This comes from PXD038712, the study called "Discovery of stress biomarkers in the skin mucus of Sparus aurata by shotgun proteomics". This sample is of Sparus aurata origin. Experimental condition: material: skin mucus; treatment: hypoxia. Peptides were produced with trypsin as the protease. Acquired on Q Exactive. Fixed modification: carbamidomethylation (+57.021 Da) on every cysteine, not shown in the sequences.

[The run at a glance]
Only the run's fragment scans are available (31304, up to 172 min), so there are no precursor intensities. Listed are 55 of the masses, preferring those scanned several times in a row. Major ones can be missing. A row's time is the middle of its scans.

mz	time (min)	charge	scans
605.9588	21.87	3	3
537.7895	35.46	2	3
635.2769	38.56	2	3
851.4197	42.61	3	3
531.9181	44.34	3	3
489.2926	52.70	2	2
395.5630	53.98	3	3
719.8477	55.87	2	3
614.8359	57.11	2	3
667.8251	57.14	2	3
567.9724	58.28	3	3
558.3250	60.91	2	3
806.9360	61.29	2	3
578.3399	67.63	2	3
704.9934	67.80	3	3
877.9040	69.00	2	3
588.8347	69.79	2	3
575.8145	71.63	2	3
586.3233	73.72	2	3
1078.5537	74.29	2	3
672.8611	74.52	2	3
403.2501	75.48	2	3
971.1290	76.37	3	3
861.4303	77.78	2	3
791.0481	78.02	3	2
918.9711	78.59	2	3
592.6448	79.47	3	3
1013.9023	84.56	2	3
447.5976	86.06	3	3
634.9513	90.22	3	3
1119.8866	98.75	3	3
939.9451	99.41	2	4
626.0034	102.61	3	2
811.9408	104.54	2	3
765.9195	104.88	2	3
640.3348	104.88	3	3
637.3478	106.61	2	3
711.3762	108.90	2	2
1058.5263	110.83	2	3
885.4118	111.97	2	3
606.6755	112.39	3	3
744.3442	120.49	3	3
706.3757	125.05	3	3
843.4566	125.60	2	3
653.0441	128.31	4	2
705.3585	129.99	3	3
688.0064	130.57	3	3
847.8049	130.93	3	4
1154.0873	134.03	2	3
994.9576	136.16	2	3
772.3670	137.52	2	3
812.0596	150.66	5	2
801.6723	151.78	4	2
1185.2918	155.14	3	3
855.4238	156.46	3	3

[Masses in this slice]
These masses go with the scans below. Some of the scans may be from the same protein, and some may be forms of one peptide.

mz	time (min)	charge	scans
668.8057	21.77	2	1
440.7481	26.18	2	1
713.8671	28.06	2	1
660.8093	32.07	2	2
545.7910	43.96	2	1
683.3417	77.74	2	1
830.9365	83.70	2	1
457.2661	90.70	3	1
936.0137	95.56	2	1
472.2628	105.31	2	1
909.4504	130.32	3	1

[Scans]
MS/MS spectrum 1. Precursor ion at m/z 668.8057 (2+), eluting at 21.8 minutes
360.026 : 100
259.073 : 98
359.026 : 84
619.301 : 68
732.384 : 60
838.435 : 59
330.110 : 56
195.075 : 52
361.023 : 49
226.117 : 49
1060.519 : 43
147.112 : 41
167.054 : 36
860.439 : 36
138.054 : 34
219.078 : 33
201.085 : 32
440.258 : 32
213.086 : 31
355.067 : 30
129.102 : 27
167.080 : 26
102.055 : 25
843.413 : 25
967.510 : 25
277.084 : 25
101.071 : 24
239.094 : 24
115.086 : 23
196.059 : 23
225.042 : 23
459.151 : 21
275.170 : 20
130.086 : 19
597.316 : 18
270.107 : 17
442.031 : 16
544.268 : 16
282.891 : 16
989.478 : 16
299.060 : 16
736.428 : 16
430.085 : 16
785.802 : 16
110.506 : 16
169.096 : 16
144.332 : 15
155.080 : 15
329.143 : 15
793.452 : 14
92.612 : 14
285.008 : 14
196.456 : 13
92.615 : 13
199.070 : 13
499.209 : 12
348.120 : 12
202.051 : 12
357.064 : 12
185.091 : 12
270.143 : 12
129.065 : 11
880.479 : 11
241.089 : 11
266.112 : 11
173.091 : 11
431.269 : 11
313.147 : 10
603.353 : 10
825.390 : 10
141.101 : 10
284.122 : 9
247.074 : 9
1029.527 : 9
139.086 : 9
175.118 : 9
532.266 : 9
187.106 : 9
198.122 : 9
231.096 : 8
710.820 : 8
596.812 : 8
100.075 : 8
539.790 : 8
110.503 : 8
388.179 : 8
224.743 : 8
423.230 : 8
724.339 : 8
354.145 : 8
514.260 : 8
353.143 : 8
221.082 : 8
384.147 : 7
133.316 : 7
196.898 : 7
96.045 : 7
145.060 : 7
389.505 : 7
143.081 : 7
Ranking: {"EM(ox)AEQLSQEGAK": "near certain"}
Source protein: AMP deaminase (AMPD3, A0A671TUS2)
Identified fragments:
147.112 → y1 +K
275.170 → y3 +GA
532.266 → y5 +QE
619.301 → y6 +S
732.384 → y7 +L
860.439 → y8 +Q
989.478 → y9 +E
1060.519 → y10 +A
277.084 → b2 +EM(ox)
348.120 → b3 +A
129.102 → y1-H2O
130.086 → y1-NH3
514.260 → y5-H2O
843.413 → y8-NH3
213.086 → b2-CH4SO
259.073 → b2-H2O
284.122 → b3-CH4SO
330.110 → b3-H2O
459.151 → b4-H2O
102.055 → a1
329.143 → AEQ internal
101.071 → Q immonium
Apparently also in the isolation window: AAPQSSGPPPAAGVK, 2+, precursor 667.86. Ions: b2 143.081, y8 736.428, y9 793.452, y10 880.479, y11 967.510

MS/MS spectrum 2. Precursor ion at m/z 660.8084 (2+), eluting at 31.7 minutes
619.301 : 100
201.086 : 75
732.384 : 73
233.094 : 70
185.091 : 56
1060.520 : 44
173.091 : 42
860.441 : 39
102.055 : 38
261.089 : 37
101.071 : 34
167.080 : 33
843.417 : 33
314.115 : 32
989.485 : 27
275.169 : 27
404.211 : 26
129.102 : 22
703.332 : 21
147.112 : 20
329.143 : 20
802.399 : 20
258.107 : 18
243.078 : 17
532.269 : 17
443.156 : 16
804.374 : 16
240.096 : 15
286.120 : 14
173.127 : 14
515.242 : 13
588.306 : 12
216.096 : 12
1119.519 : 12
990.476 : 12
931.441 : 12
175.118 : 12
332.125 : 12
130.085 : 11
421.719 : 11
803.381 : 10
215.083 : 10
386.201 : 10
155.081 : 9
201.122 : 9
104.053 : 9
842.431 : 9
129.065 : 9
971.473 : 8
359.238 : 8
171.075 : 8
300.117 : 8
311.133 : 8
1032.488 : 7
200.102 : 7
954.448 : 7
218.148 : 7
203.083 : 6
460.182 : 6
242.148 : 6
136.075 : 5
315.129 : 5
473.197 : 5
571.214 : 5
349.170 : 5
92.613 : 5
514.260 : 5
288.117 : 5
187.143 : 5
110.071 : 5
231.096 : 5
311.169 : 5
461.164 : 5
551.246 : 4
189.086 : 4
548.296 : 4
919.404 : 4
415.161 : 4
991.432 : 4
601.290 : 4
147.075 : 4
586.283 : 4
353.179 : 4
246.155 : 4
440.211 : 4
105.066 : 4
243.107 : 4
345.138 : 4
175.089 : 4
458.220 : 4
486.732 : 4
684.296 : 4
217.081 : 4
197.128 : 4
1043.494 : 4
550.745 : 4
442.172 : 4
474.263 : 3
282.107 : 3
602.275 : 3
Against scan 1, the neutral mass is about 15.99 Da lighter. The peaks in common include that scan's y1, y3, y5, y6, y7, y8, y9 and y10. Shifted by that mass: that scan's b2 to 261.089, b3 to 332.125.
Ranking: {"EMAEQLSQEGAK": "near certain"}
Source protein: AMP deaminase (AMPD3, A0A671TUS2)
Identified fragments:
147.112 → y1 +K
218.148 → y2 +A
275.169 → y3 +G
404.211 → y4 +E
532.269 → y5 +Q
619.301 → y6 +S
732.384 → y7 +L
860.441 → y8 +Q
989.485 → y9 +E
1060.520 → y10 +A
261.089 → b2 +EM
332.125 → b3 +A
461.164 → b4 +E
129.102 → y1-H2O
130.085 → y1-NH3
201.122 → y2-NH3
386.201 → y4-H2O
514.260 → y5-H2O
515.242 → y5-NH3
601.290 → y6-H2O
602.275 → y6-NH3
842.431 → y8-H2O
843.417 → y8-NH3
421.719 → y8-H2O++
971.473 → y9-H2O
486.732 → y9-NH3++
1043.494 → y10-NH3
243.078 → b2-H2O
314.115 → b3-H2O
443.156 → b4-H2O
571.214 → b5-H2O
684.296 → b6-H2O
102.055 → a1
233.094 → a2
129.065 → GA internal
173.091 → AE-CO internal
175.089 → MA-CO internal
201.086 → AE internal
203.083 → MA internal
216.096 → SQ internal
240.096 → EQ-H2O internal
242.148 → QL internal
258.107 → EQ internal
311.133 → AEQ-H2O internal
315.129 → QEG internal
329.143 → AEQ internal
345.138 → SQE internal
458.220 → EQLS internal
460.182 → MAEQ internal
101.071 → Q immonium
104.053 → M immonium

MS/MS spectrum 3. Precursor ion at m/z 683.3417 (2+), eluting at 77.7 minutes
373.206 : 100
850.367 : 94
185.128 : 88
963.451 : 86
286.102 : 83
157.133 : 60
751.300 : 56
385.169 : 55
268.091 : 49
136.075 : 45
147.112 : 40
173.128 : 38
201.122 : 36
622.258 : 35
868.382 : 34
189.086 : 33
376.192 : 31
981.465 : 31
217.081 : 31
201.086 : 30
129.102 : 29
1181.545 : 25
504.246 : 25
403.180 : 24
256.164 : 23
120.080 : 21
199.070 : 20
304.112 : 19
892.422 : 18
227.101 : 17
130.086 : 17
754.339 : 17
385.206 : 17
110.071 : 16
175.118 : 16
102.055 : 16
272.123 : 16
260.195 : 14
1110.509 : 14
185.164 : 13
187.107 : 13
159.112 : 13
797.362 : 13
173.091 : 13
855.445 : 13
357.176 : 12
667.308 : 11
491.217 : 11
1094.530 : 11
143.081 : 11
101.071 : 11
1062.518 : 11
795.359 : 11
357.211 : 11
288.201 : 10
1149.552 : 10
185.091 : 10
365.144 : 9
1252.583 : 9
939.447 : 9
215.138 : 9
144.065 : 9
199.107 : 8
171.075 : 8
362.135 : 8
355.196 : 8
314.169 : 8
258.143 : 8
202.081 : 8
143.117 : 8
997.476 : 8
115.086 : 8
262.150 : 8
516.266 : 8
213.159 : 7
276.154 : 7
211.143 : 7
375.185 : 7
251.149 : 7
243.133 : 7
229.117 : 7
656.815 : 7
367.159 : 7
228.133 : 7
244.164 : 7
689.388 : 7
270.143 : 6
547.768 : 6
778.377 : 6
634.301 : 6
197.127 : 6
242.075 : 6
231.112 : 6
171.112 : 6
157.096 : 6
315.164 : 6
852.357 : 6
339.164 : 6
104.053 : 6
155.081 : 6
Ranking: {"LAAELNSYMPEK": "near certain"}
Source protein: Propionyl-CoA carboxylase alpha chain, mitochondrial (PCCA, A0A671W3Z5)
Identified fragments:
147.112 → y1 +K
276.154 → y2 +E
373.206 → y3 +P
504.246 → y4 +M
667.308 → y5 +Y
754.339 → y6 +S
868.382 → y7 +N
981.465 → y8 +L
1110.509 → y9 +E
1181.545 → y10 +A
1252.583 → y11 +A
185.128 → b2 +LA
256.164 → b3 +A
385.206 → b4 +E
129.102 → y1-H2O
130.086 → y1-NH3
258.143 → y2-H2O
355.196 → y3-H2O
850.367 → y7-H2O
963.451 → y8-H2O
157.133 → a2
357.211 → a4
272.123 → AAE internal
314.169 → AEL internal
315.164 → LNS internal
339.164 → ELN-H2O internal
357.176 → ELN internal
365.144 → NSY internal
102.055 → E immonium
104.053 → M immonium
136.075 → Y immonium

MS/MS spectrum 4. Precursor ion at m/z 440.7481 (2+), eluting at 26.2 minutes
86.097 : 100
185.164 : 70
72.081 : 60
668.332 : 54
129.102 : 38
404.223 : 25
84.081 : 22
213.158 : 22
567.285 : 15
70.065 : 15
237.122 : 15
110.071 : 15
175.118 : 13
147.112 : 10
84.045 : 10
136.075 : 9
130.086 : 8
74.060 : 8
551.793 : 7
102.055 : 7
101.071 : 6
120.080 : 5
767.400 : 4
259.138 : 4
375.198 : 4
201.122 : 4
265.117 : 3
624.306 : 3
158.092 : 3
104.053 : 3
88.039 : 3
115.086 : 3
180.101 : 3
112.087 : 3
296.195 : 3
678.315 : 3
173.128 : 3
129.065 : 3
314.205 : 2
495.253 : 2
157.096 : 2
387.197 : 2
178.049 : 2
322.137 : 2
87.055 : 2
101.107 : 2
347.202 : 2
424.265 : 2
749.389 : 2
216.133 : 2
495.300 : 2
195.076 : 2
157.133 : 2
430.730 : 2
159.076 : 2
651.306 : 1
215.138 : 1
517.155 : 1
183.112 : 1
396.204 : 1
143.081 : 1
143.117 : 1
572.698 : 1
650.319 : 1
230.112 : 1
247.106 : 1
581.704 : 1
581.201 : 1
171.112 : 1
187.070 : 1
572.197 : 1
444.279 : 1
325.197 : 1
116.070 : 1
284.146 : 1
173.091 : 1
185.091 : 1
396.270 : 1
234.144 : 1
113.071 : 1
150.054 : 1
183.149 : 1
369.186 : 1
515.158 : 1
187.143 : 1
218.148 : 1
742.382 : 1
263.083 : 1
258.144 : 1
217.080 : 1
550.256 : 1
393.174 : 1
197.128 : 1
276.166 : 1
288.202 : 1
Ranking: {"LVTYGATR": "near certain"}
Source protein: Propionyl-CoA carboxylase alpha chain, mitochondrial (PCCA, A0A671W3Z5)
Identified fragments:
175.118 → y1 +R
276.166 → y2 +T
347.202 → y3 +A
404.223 → y4 +G
567.285 → y5 +Y
284.146 → y5++
668.332 → y6 +T
767.400 → y7 +V
213.158 → b2 +LV
314.205 → b3 +T
158.092 → y1-NH3
259.138 → y2-NH3
387.197 → y4-NH3
550.256 → y5-NH3
650.319 → y6-H2O
651.306 → y6-NH3
749.389 → y7-H2O
375.198 → y7-H2O++
296.195 → b3-H2O
185.164 → a2
101.071 → GA-CO internal
129.065 → GA internal
173.091 → AT internal
173.128 → VT-CO internal
183.112 → VT-H2O internal
201.122 → VT internal
230.112 → GAT internal
237.122 → TY-CO internal
247.106 → TY-H2O internal
265.117 → TY internal
322.137 → TYG internal
393.174 → TYGA internal
72.081 → V immonium
74.060 → T immonium
86.097 → L/I immonium
112.087 → R-NH3 immonium
136.075 → Y immonium

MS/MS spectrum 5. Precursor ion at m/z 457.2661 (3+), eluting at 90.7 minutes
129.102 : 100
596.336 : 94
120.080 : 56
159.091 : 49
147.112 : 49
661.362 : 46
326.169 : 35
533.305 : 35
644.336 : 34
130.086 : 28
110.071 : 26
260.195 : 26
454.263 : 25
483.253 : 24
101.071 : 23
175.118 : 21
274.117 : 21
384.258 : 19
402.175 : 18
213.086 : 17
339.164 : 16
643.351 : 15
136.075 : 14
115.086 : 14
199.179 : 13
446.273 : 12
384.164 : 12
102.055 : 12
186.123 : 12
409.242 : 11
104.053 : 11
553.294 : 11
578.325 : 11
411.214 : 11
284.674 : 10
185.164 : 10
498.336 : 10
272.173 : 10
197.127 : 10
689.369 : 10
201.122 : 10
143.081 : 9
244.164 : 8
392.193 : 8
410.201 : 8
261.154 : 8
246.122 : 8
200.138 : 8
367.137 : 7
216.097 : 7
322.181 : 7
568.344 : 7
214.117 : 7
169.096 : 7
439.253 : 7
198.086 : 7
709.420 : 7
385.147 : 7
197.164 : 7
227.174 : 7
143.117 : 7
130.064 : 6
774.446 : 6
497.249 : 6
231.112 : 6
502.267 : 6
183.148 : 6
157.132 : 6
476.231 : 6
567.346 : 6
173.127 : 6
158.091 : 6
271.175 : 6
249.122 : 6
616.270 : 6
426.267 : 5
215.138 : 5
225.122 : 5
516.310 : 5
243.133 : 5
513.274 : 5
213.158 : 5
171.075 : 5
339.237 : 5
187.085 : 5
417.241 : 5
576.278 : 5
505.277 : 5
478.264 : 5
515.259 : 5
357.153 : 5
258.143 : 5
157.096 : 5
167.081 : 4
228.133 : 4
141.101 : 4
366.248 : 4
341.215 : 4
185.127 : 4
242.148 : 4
Ranking: {"AAKPDLIQSWIK": "near certain"}
Source protein: non-specific serine/threonine protein kinase (VRK1, A0A671XG79)
Identified fragments:
147.112 → y1 +K
260.195 → y2 +I
446.273 → y3 +W
533.305 → y4 +S
661.362 → y5 +Q
774.446 → y6 +I
143.081 → b2 +AA
271.175 → b3 +K
483.253 → b5 +PD
596.336 → b6 +L
709.420 → b7 +I
129.102 → y1-H2O
130.086 → y1-NH3
643.351 → y5-H2O
644.336 → y5-NH3
322.181 → y5-H2O++
578.325 → b6-H2O
115.086 → a2
568.344 → a6
326.169 → PDL internal
384.164 → QSW-H2O internal
402.175 → QSW internal
439.253 → PDLI internal
454.263 → KPDL internal
515.259 → IQSW internal
101.071 → Q immonium
159.091 → W immonium

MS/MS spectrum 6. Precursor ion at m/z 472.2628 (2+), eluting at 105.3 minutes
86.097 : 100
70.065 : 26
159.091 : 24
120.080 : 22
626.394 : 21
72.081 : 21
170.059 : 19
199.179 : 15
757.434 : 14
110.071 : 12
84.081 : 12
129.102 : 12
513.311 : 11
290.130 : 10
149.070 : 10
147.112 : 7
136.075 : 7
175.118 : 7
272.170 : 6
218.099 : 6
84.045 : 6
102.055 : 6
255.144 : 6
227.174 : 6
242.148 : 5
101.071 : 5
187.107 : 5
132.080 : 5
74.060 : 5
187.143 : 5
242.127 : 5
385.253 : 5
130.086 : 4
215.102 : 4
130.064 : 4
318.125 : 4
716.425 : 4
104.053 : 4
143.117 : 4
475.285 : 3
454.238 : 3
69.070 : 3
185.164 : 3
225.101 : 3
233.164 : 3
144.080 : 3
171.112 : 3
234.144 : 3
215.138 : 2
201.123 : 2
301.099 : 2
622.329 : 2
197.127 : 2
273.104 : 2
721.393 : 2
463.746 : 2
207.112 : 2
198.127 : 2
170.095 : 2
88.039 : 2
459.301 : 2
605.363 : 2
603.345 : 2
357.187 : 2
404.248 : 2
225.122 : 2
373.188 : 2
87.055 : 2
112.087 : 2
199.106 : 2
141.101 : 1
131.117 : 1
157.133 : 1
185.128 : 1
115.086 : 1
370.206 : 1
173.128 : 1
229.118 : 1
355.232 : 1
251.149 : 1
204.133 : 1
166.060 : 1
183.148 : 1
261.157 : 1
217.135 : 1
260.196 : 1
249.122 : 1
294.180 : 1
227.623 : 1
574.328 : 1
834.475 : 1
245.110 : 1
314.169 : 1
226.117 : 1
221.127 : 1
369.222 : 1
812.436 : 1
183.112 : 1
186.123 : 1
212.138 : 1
Ranking: {"WMIQIPR": "near certain"}
Source protein: AMP deaminase (AMPD3, A0A671TUS2)
Identified fragments:
175.118 → y1 +R
272.170 → y2 +P
385.253 → y3 +I
513.311 → y4 +Q
626.394 → y5 +I
757.434 → y6 +M
318.125 → b2 +WM
255.144 → y2-NH3
290.130 → a2
463.746 → precursor-NH3++
242.148 → IQ internal
355.232 → IQI internal
373.188 → MIQ internal
70.065 → P immonium
84.045 → Q-NH3 immonium
86.097 → L/I immonium
101.071 → Q immonium
104.053 → M immonium
112.087 → R-NH3 immonium
159.091 → W immonium
Apparently also in the isolation window: AREPPALDVVIFDGVRK, 4+, precursor 471.27. Ions: y1 147.112, b3 357.187, b4 454.238, y4 459.301, y5 574.328, b6 622.329, y6 721.393, y7 834.475

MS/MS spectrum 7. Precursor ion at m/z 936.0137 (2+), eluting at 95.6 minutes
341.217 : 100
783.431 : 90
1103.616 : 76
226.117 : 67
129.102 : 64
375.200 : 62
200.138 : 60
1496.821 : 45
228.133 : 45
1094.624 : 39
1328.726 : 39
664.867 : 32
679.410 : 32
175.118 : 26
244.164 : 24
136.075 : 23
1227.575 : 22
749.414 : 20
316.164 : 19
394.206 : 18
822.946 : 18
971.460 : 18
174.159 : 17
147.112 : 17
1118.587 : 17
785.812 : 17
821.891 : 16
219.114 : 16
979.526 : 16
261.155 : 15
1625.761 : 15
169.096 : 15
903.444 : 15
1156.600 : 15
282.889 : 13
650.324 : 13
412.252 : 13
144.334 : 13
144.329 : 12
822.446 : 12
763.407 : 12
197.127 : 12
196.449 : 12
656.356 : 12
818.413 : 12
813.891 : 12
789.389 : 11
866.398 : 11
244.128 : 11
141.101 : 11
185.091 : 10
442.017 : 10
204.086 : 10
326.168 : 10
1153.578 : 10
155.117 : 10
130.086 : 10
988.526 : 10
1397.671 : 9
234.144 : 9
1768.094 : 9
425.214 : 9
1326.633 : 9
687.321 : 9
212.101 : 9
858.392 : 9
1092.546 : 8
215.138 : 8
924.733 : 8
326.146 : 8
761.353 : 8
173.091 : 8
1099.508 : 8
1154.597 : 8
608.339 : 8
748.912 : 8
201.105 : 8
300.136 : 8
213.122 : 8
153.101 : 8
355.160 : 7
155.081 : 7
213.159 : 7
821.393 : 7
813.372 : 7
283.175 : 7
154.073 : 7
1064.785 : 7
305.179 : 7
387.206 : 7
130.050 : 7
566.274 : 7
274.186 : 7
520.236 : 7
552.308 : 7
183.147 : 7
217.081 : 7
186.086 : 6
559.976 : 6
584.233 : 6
Ranking: {"NLFPAPQPNNVPVAAPPK": "near certain"}
Source protein: NAD(P) transhydrogenase, mitochondrial (NNT, A0A671Y162)
Identified fragments:
147.112 → y1 +K
244.164 → y2 +P
341.217 → y3 +P
412.252 → y4 +A
679.410 → y7 +PVA
1103.616 → y11
552.308 → y11++
1328.726 → y13 +PQ
664.867 → y13++
1496.821 → y15 +PA
748.912 → y15++
822.446 → y16++ +F
228.133 → b2 +NL
375.200 → b3 +F
129.102 → y1-H2O
130.086 → y1-NH3
656.356 → y13-NH3++
200.138 → a2
316.164 → FPA internal
326.146 → PNN internal
394.206 → PAPQ internal
425.214 → PNNV internal
650.324 → PQPNNV internal
822.946 → y16++ isotope

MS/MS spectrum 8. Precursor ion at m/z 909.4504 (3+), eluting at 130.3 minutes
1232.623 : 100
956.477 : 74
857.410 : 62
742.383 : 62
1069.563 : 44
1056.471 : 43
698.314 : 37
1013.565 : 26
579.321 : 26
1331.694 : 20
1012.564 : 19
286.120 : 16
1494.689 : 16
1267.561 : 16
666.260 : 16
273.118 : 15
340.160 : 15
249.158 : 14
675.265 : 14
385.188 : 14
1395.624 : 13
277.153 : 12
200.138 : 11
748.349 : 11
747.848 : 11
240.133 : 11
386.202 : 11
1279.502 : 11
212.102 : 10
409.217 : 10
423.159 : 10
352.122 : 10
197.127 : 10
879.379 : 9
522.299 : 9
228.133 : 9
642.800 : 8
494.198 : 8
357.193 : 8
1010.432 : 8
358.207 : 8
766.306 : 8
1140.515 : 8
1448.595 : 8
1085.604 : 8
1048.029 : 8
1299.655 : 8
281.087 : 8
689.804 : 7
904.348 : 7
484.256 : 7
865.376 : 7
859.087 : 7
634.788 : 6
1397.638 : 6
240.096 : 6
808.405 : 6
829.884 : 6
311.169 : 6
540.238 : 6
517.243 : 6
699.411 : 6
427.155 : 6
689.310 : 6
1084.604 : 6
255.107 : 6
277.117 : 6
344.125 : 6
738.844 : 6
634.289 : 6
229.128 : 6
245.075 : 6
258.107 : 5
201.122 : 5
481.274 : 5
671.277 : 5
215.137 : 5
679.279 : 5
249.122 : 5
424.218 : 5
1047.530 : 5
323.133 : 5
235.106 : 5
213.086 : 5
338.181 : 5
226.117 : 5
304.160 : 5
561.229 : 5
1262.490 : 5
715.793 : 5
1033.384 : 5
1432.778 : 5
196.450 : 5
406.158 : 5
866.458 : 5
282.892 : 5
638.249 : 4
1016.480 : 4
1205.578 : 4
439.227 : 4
Ranking: {"ASNLMLSHSDPNQVYLVDYGLAYR": "near certain"}
Source protein: non-specific serine/threonine protein kinase (VRK1, A0A671XG79)
Identified fragments:
338.181 → y2 +YR
409.217 → y3 +A
522.299 → y4 +L
579.321 → y5 +G
742.383 → y6 +Y
857.410 → y7 +D
956.477 → y8 +V
1069.563 → y9 +L
1232.623 → y10 +Y
1331.694 → y11 +V
273.118 → b3 +ASN
386.202 → b4 +L
517.243 → b5 +M
1056.471 → b10
1267.561 → b12 +PN
634.289 → b12++
1395.624 → b13 +Q
698.314 → b13++
1494.689 → b14 +V
747.848 → b14++
255.107 → b3-H2O
689.310 → b13-H2O++
689.804 → b13-NH3++
738.844 → b14-H2O++
358.207 → a4
200.138 → NL-CO internal
201.122 → LS internal
212.102 → PN internal
213.086 → DP internal
228.133 → NL internal
235.106 → AY internal
249.158 → YL-CO internal
277.153 → YL internal
340.160 → PNQ internal
427.155 → SHSD internal
439.227 → PNQV internal
634.788 → b12++ isotope
748.349 → b14++ isotope

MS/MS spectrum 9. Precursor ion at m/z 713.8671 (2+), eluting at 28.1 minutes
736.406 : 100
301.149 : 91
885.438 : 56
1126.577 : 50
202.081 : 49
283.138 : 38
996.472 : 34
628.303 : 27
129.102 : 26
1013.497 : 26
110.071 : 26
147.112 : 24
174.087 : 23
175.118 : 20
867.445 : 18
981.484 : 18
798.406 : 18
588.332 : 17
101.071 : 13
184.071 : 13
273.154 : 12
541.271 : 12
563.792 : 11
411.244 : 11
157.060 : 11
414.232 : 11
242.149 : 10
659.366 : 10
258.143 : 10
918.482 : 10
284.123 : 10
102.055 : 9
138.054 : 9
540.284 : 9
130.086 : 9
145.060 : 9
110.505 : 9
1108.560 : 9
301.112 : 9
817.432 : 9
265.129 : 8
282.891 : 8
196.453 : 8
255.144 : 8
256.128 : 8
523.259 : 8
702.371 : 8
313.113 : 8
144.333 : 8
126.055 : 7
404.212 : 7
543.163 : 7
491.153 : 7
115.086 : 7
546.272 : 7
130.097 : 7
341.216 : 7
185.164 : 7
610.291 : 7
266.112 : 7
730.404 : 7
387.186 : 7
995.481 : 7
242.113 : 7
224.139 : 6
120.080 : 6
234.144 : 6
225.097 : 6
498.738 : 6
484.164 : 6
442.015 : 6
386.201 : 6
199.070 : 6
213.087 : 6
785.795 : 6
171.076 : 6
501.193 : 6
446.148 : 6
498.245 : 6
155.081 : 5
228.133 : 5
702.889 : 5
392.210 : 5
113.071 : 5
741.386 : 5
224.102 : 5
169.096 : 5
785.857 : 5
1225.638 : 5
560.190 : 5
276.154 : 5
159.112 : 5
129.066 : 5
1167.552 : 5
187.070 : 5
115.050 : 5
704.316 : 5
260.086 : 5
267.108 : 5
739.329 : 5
Ranking: {"NSVLQSGLSHQEK": "near certain"}
Source protein: AMP deaminase (AMPD3, A0A671TUS2)
Identified fragments:
147.112 → y1 +K
276.154 → y2 +E
404.212 → y3 +Q
541.271 → y4 +H
628.303 → y5 +S
741.386 → y6 +L
798.406 → y7 +G
885.438 → y8 +S
1013.497 → y9 +Q
1126.577 → y10 +L
563.792 → y10++
1225.638 → y11 +V
202.081 → b2 +NS
301.149 → b3 +V
414.232 → b4 +L
129.102 → y1-H2O
130.086 → y1-NH3
258.143 → y2-H2O
386.201 → y3-H2O
387.186 → y3-NH3
523.259 → y4-H2O
610.291 → y5-H2O
995.481 → y9-H2O
996.472 → y9-NH3
498.245 → y9-H2O++
498.738 → y9-NH3++
1108.560 → y10-H2O
184.071 → b2-H2O
283.138 → b3-H2O
284.123 → b3-NH3
174.087 → a2
273.154 → a3
225.097 → SH internal
242.149 → LQ internal
341.216 → VLQ internal
101.071 → Q immonium
102.055 → E immonium
110.071 → H immonium
Apparently also in the isolation window: SGDGENMPVEHVR, 2+, precursor 713.82. Ions: b2 145.060, y1 175.118, b3 260.086, y3 411.244, b5 446.148, y4 540.284, b6 560.190, y6 736.406, y7 867.445, y8 981.484, y10 1167.552

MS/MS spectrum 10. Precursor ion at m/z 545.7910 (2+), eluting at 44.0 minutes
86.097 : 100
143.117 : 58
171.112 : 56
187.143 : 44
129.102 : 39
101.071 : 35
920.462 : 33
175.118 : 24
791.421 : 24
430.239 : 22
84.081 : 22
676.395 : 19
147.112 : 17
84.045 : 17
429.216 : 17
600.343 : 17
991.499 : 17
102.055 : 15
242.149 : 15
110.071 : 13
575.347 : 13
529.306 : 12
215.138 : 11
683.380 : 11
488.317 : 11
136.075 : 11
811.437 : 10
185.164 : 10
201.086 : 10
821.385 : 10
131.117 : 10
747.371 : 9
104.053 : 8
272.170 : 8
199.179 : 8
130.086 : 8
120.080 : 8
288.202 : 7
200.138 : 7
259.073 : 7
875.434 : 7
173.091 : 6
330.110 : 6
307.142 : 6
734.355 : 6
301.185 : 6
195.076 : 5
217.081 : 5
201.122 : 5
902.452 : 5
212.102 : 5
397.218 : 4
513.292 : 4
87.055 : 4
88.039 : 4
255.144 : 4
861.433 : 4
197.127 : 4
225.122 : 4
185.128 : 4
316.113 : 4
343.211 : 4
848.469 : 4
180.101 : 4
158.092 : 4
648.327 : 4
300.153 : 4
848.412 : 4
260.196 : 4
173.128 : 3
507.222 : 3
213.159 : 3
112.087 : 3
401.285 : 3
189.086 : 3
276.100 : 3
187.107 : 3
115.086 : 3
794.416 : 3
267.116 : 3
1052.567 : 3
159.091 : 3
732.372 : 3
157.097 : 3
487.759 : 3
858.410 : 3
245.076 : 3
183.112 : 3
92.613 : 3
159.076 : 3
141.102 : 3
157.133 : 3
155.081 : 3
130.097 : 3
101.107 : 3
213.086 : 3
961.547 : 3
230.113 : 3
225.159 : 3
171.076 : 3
Ranking: {"VAEDTSSILR": "near certain"}
Source protein: Propionyl-CoA carboxylase alpha chain, mitochondrial (PCCA, A0A671W3Z5)
Identified fragments:
175.118 → y1 +R
288.202 → y2 +L
401.285 → y3 +I
488.317 → y4 +S
575.347 → y5 +S
676.395 → y6 +T
791.421 → y7 +D
920.462 → y8 +E
991.499 → y9 +A
171.112 → b2 +VA
300.153 → b3 +E
158.092 → y1-NH3
902.452 → y8-H2O
143.117 → a2
316.113 → AED internal
84.045 → E-H2O immonium
86.097 → L/I immonium
88.039 → D immonium
102.055 → E immonium
112.087 → R-NH3 immonium

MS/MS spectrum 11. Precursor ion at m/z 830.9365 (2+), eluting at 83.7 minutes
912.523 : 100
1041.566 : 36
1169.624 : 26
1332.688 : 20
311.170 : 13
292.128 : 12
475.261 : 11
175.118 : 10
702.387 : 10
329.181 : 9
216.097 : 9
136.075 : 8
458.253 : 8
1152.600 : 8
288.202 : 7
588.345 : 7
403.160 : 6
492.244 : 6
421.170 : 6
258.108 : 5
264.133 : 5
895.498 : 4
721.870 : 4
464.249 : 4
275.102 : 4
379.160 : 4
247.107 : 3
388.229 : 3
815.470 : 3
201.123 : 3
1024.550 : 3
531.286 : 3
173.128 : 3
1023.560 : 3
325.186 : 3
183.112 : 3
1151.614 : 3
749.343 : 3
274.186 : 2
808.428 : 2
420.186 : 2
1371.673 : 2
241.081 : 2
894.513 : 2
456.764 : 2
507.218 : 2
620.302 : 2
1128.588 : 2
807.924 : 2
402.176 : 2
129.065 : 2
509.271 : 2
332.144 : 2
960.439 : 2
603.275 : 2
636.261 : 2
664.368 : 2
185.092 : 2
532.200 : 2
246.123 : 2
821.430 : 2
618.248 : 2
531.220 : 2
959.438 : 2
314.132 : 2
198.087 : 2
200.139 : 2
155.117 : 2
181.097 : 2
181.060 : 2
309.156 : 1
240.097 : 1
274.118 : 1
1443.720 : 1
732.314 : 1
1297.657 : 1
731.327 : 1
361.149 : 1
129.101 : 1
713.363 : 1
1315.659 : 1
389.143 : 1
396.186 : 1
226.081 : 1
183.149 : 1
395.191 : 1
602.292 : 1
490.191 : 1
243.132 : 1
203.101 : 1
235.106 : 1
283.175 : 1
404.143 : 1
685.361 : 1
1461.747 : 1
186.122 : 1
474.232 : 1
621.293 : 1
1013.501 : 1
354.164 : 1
Ranking: {"LSQYQEPLNLSNVR": "near certain"}
Source protein: Propionyl-CoA carboxylase alpha chain, mitochondrial (PCCA, A0A671W3Z5)
Identified fragments:
175.118 → y1 +R
274.186 → y2 +V
388.229 → y3 +N
475.261 → y4 +S
588.345 → y5 +L
702.387 → y6 +N
815.470 → y7 +L
912.523 → y8 +P
456.764 → y8++
1041.566 → y9 +E
1169.624 → y10 +Q
1332.688 → y11 +Y
201.123 → b2 +LS
329.181 → b3 +Q
492.244 → b4 +Y
620.302 → b5 +Q
749.343 → b6 +E
685.361 → y6-NH3
894.513 → y8-H2O
895.498 → y8-NH3
1023.560 → y9-H2O
1151.614 → y10-H2O
1152.600 → y10-NH3
1315.659 → y11-NH3
1443.720 → y12-NH3
721.870 → y12-H2O++
183.112 → b2-H2O
311.170 → b3-H2O
474.232 → b4-H2O
602.292 → b5-H2O
603.275 → b5-NH3
731.327 → b6-H2O
732.314 → b6-NH3
173.128 → a2
464.249 → a4
198.087 → SQ-H2O internal
216.097 → SQ internal
240.097 → QE-H2O internal
258.108 → QE internal
264.133 → QY-CO internal
292.128 → QY internal
325.186 → PLN internal
361.149 → SQY-H2O internal
379.160 → SQY internal
403.160 → YQE-H2O internal
420.186 → QYQ internal
421.170 → YQE internal
507.218 → SQYQ internal
136.075 → Y immonium

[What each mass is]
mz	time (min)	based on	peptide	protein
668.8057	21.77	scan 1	EM(ox)AEQLSQEGAK	AMPD3
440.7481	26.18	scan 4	LVTYGATR	PCCA
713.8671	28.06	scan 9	NSVLQSGLSHQEK	AMPD3
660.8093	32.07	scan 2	EMAEQLSQEGAK	AMPD3
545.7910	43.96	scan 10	VAEDTSSILR	PCCA
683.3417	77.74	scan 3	LAAELNSYMPEK	PCCA
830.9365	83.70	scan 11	LSQYQEPLNLSNVR	PCCA
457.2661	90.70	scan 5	AAKPDLIQSWIK	VRK1
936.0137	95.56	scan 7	NLFPAPQPNNVPVAAPPK	NNT
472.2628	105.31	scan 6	WMIQIPR	AMPD3
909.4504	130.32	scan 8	ASNLMLSHSDPNQVYLVDYGLAYR	VRK1

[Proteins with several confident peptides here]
- Scans 1, 2, 6 and 9: 3 peptides of AMP deaminase (AMPD3, A0A671TUS2). These scans cover residues 78-89, 475-481 and 705-717 of its 782 residues.
- Scans 3, 4, 10 and 11: 4 peptides of Propionyl-CoA carboxylase alpha chain, mitochondrial (PCCA, A0A671W3Z5). These scans cover residues 413-426, 448-455 and 629-650 of its 715 residues.
- Scans 5 and 8: 2 peptides of non-specific serine/threonine protein kinase (VRK1, A0A671XG79). These scans cover residues 90-101 and 180-203 of its 438 residues.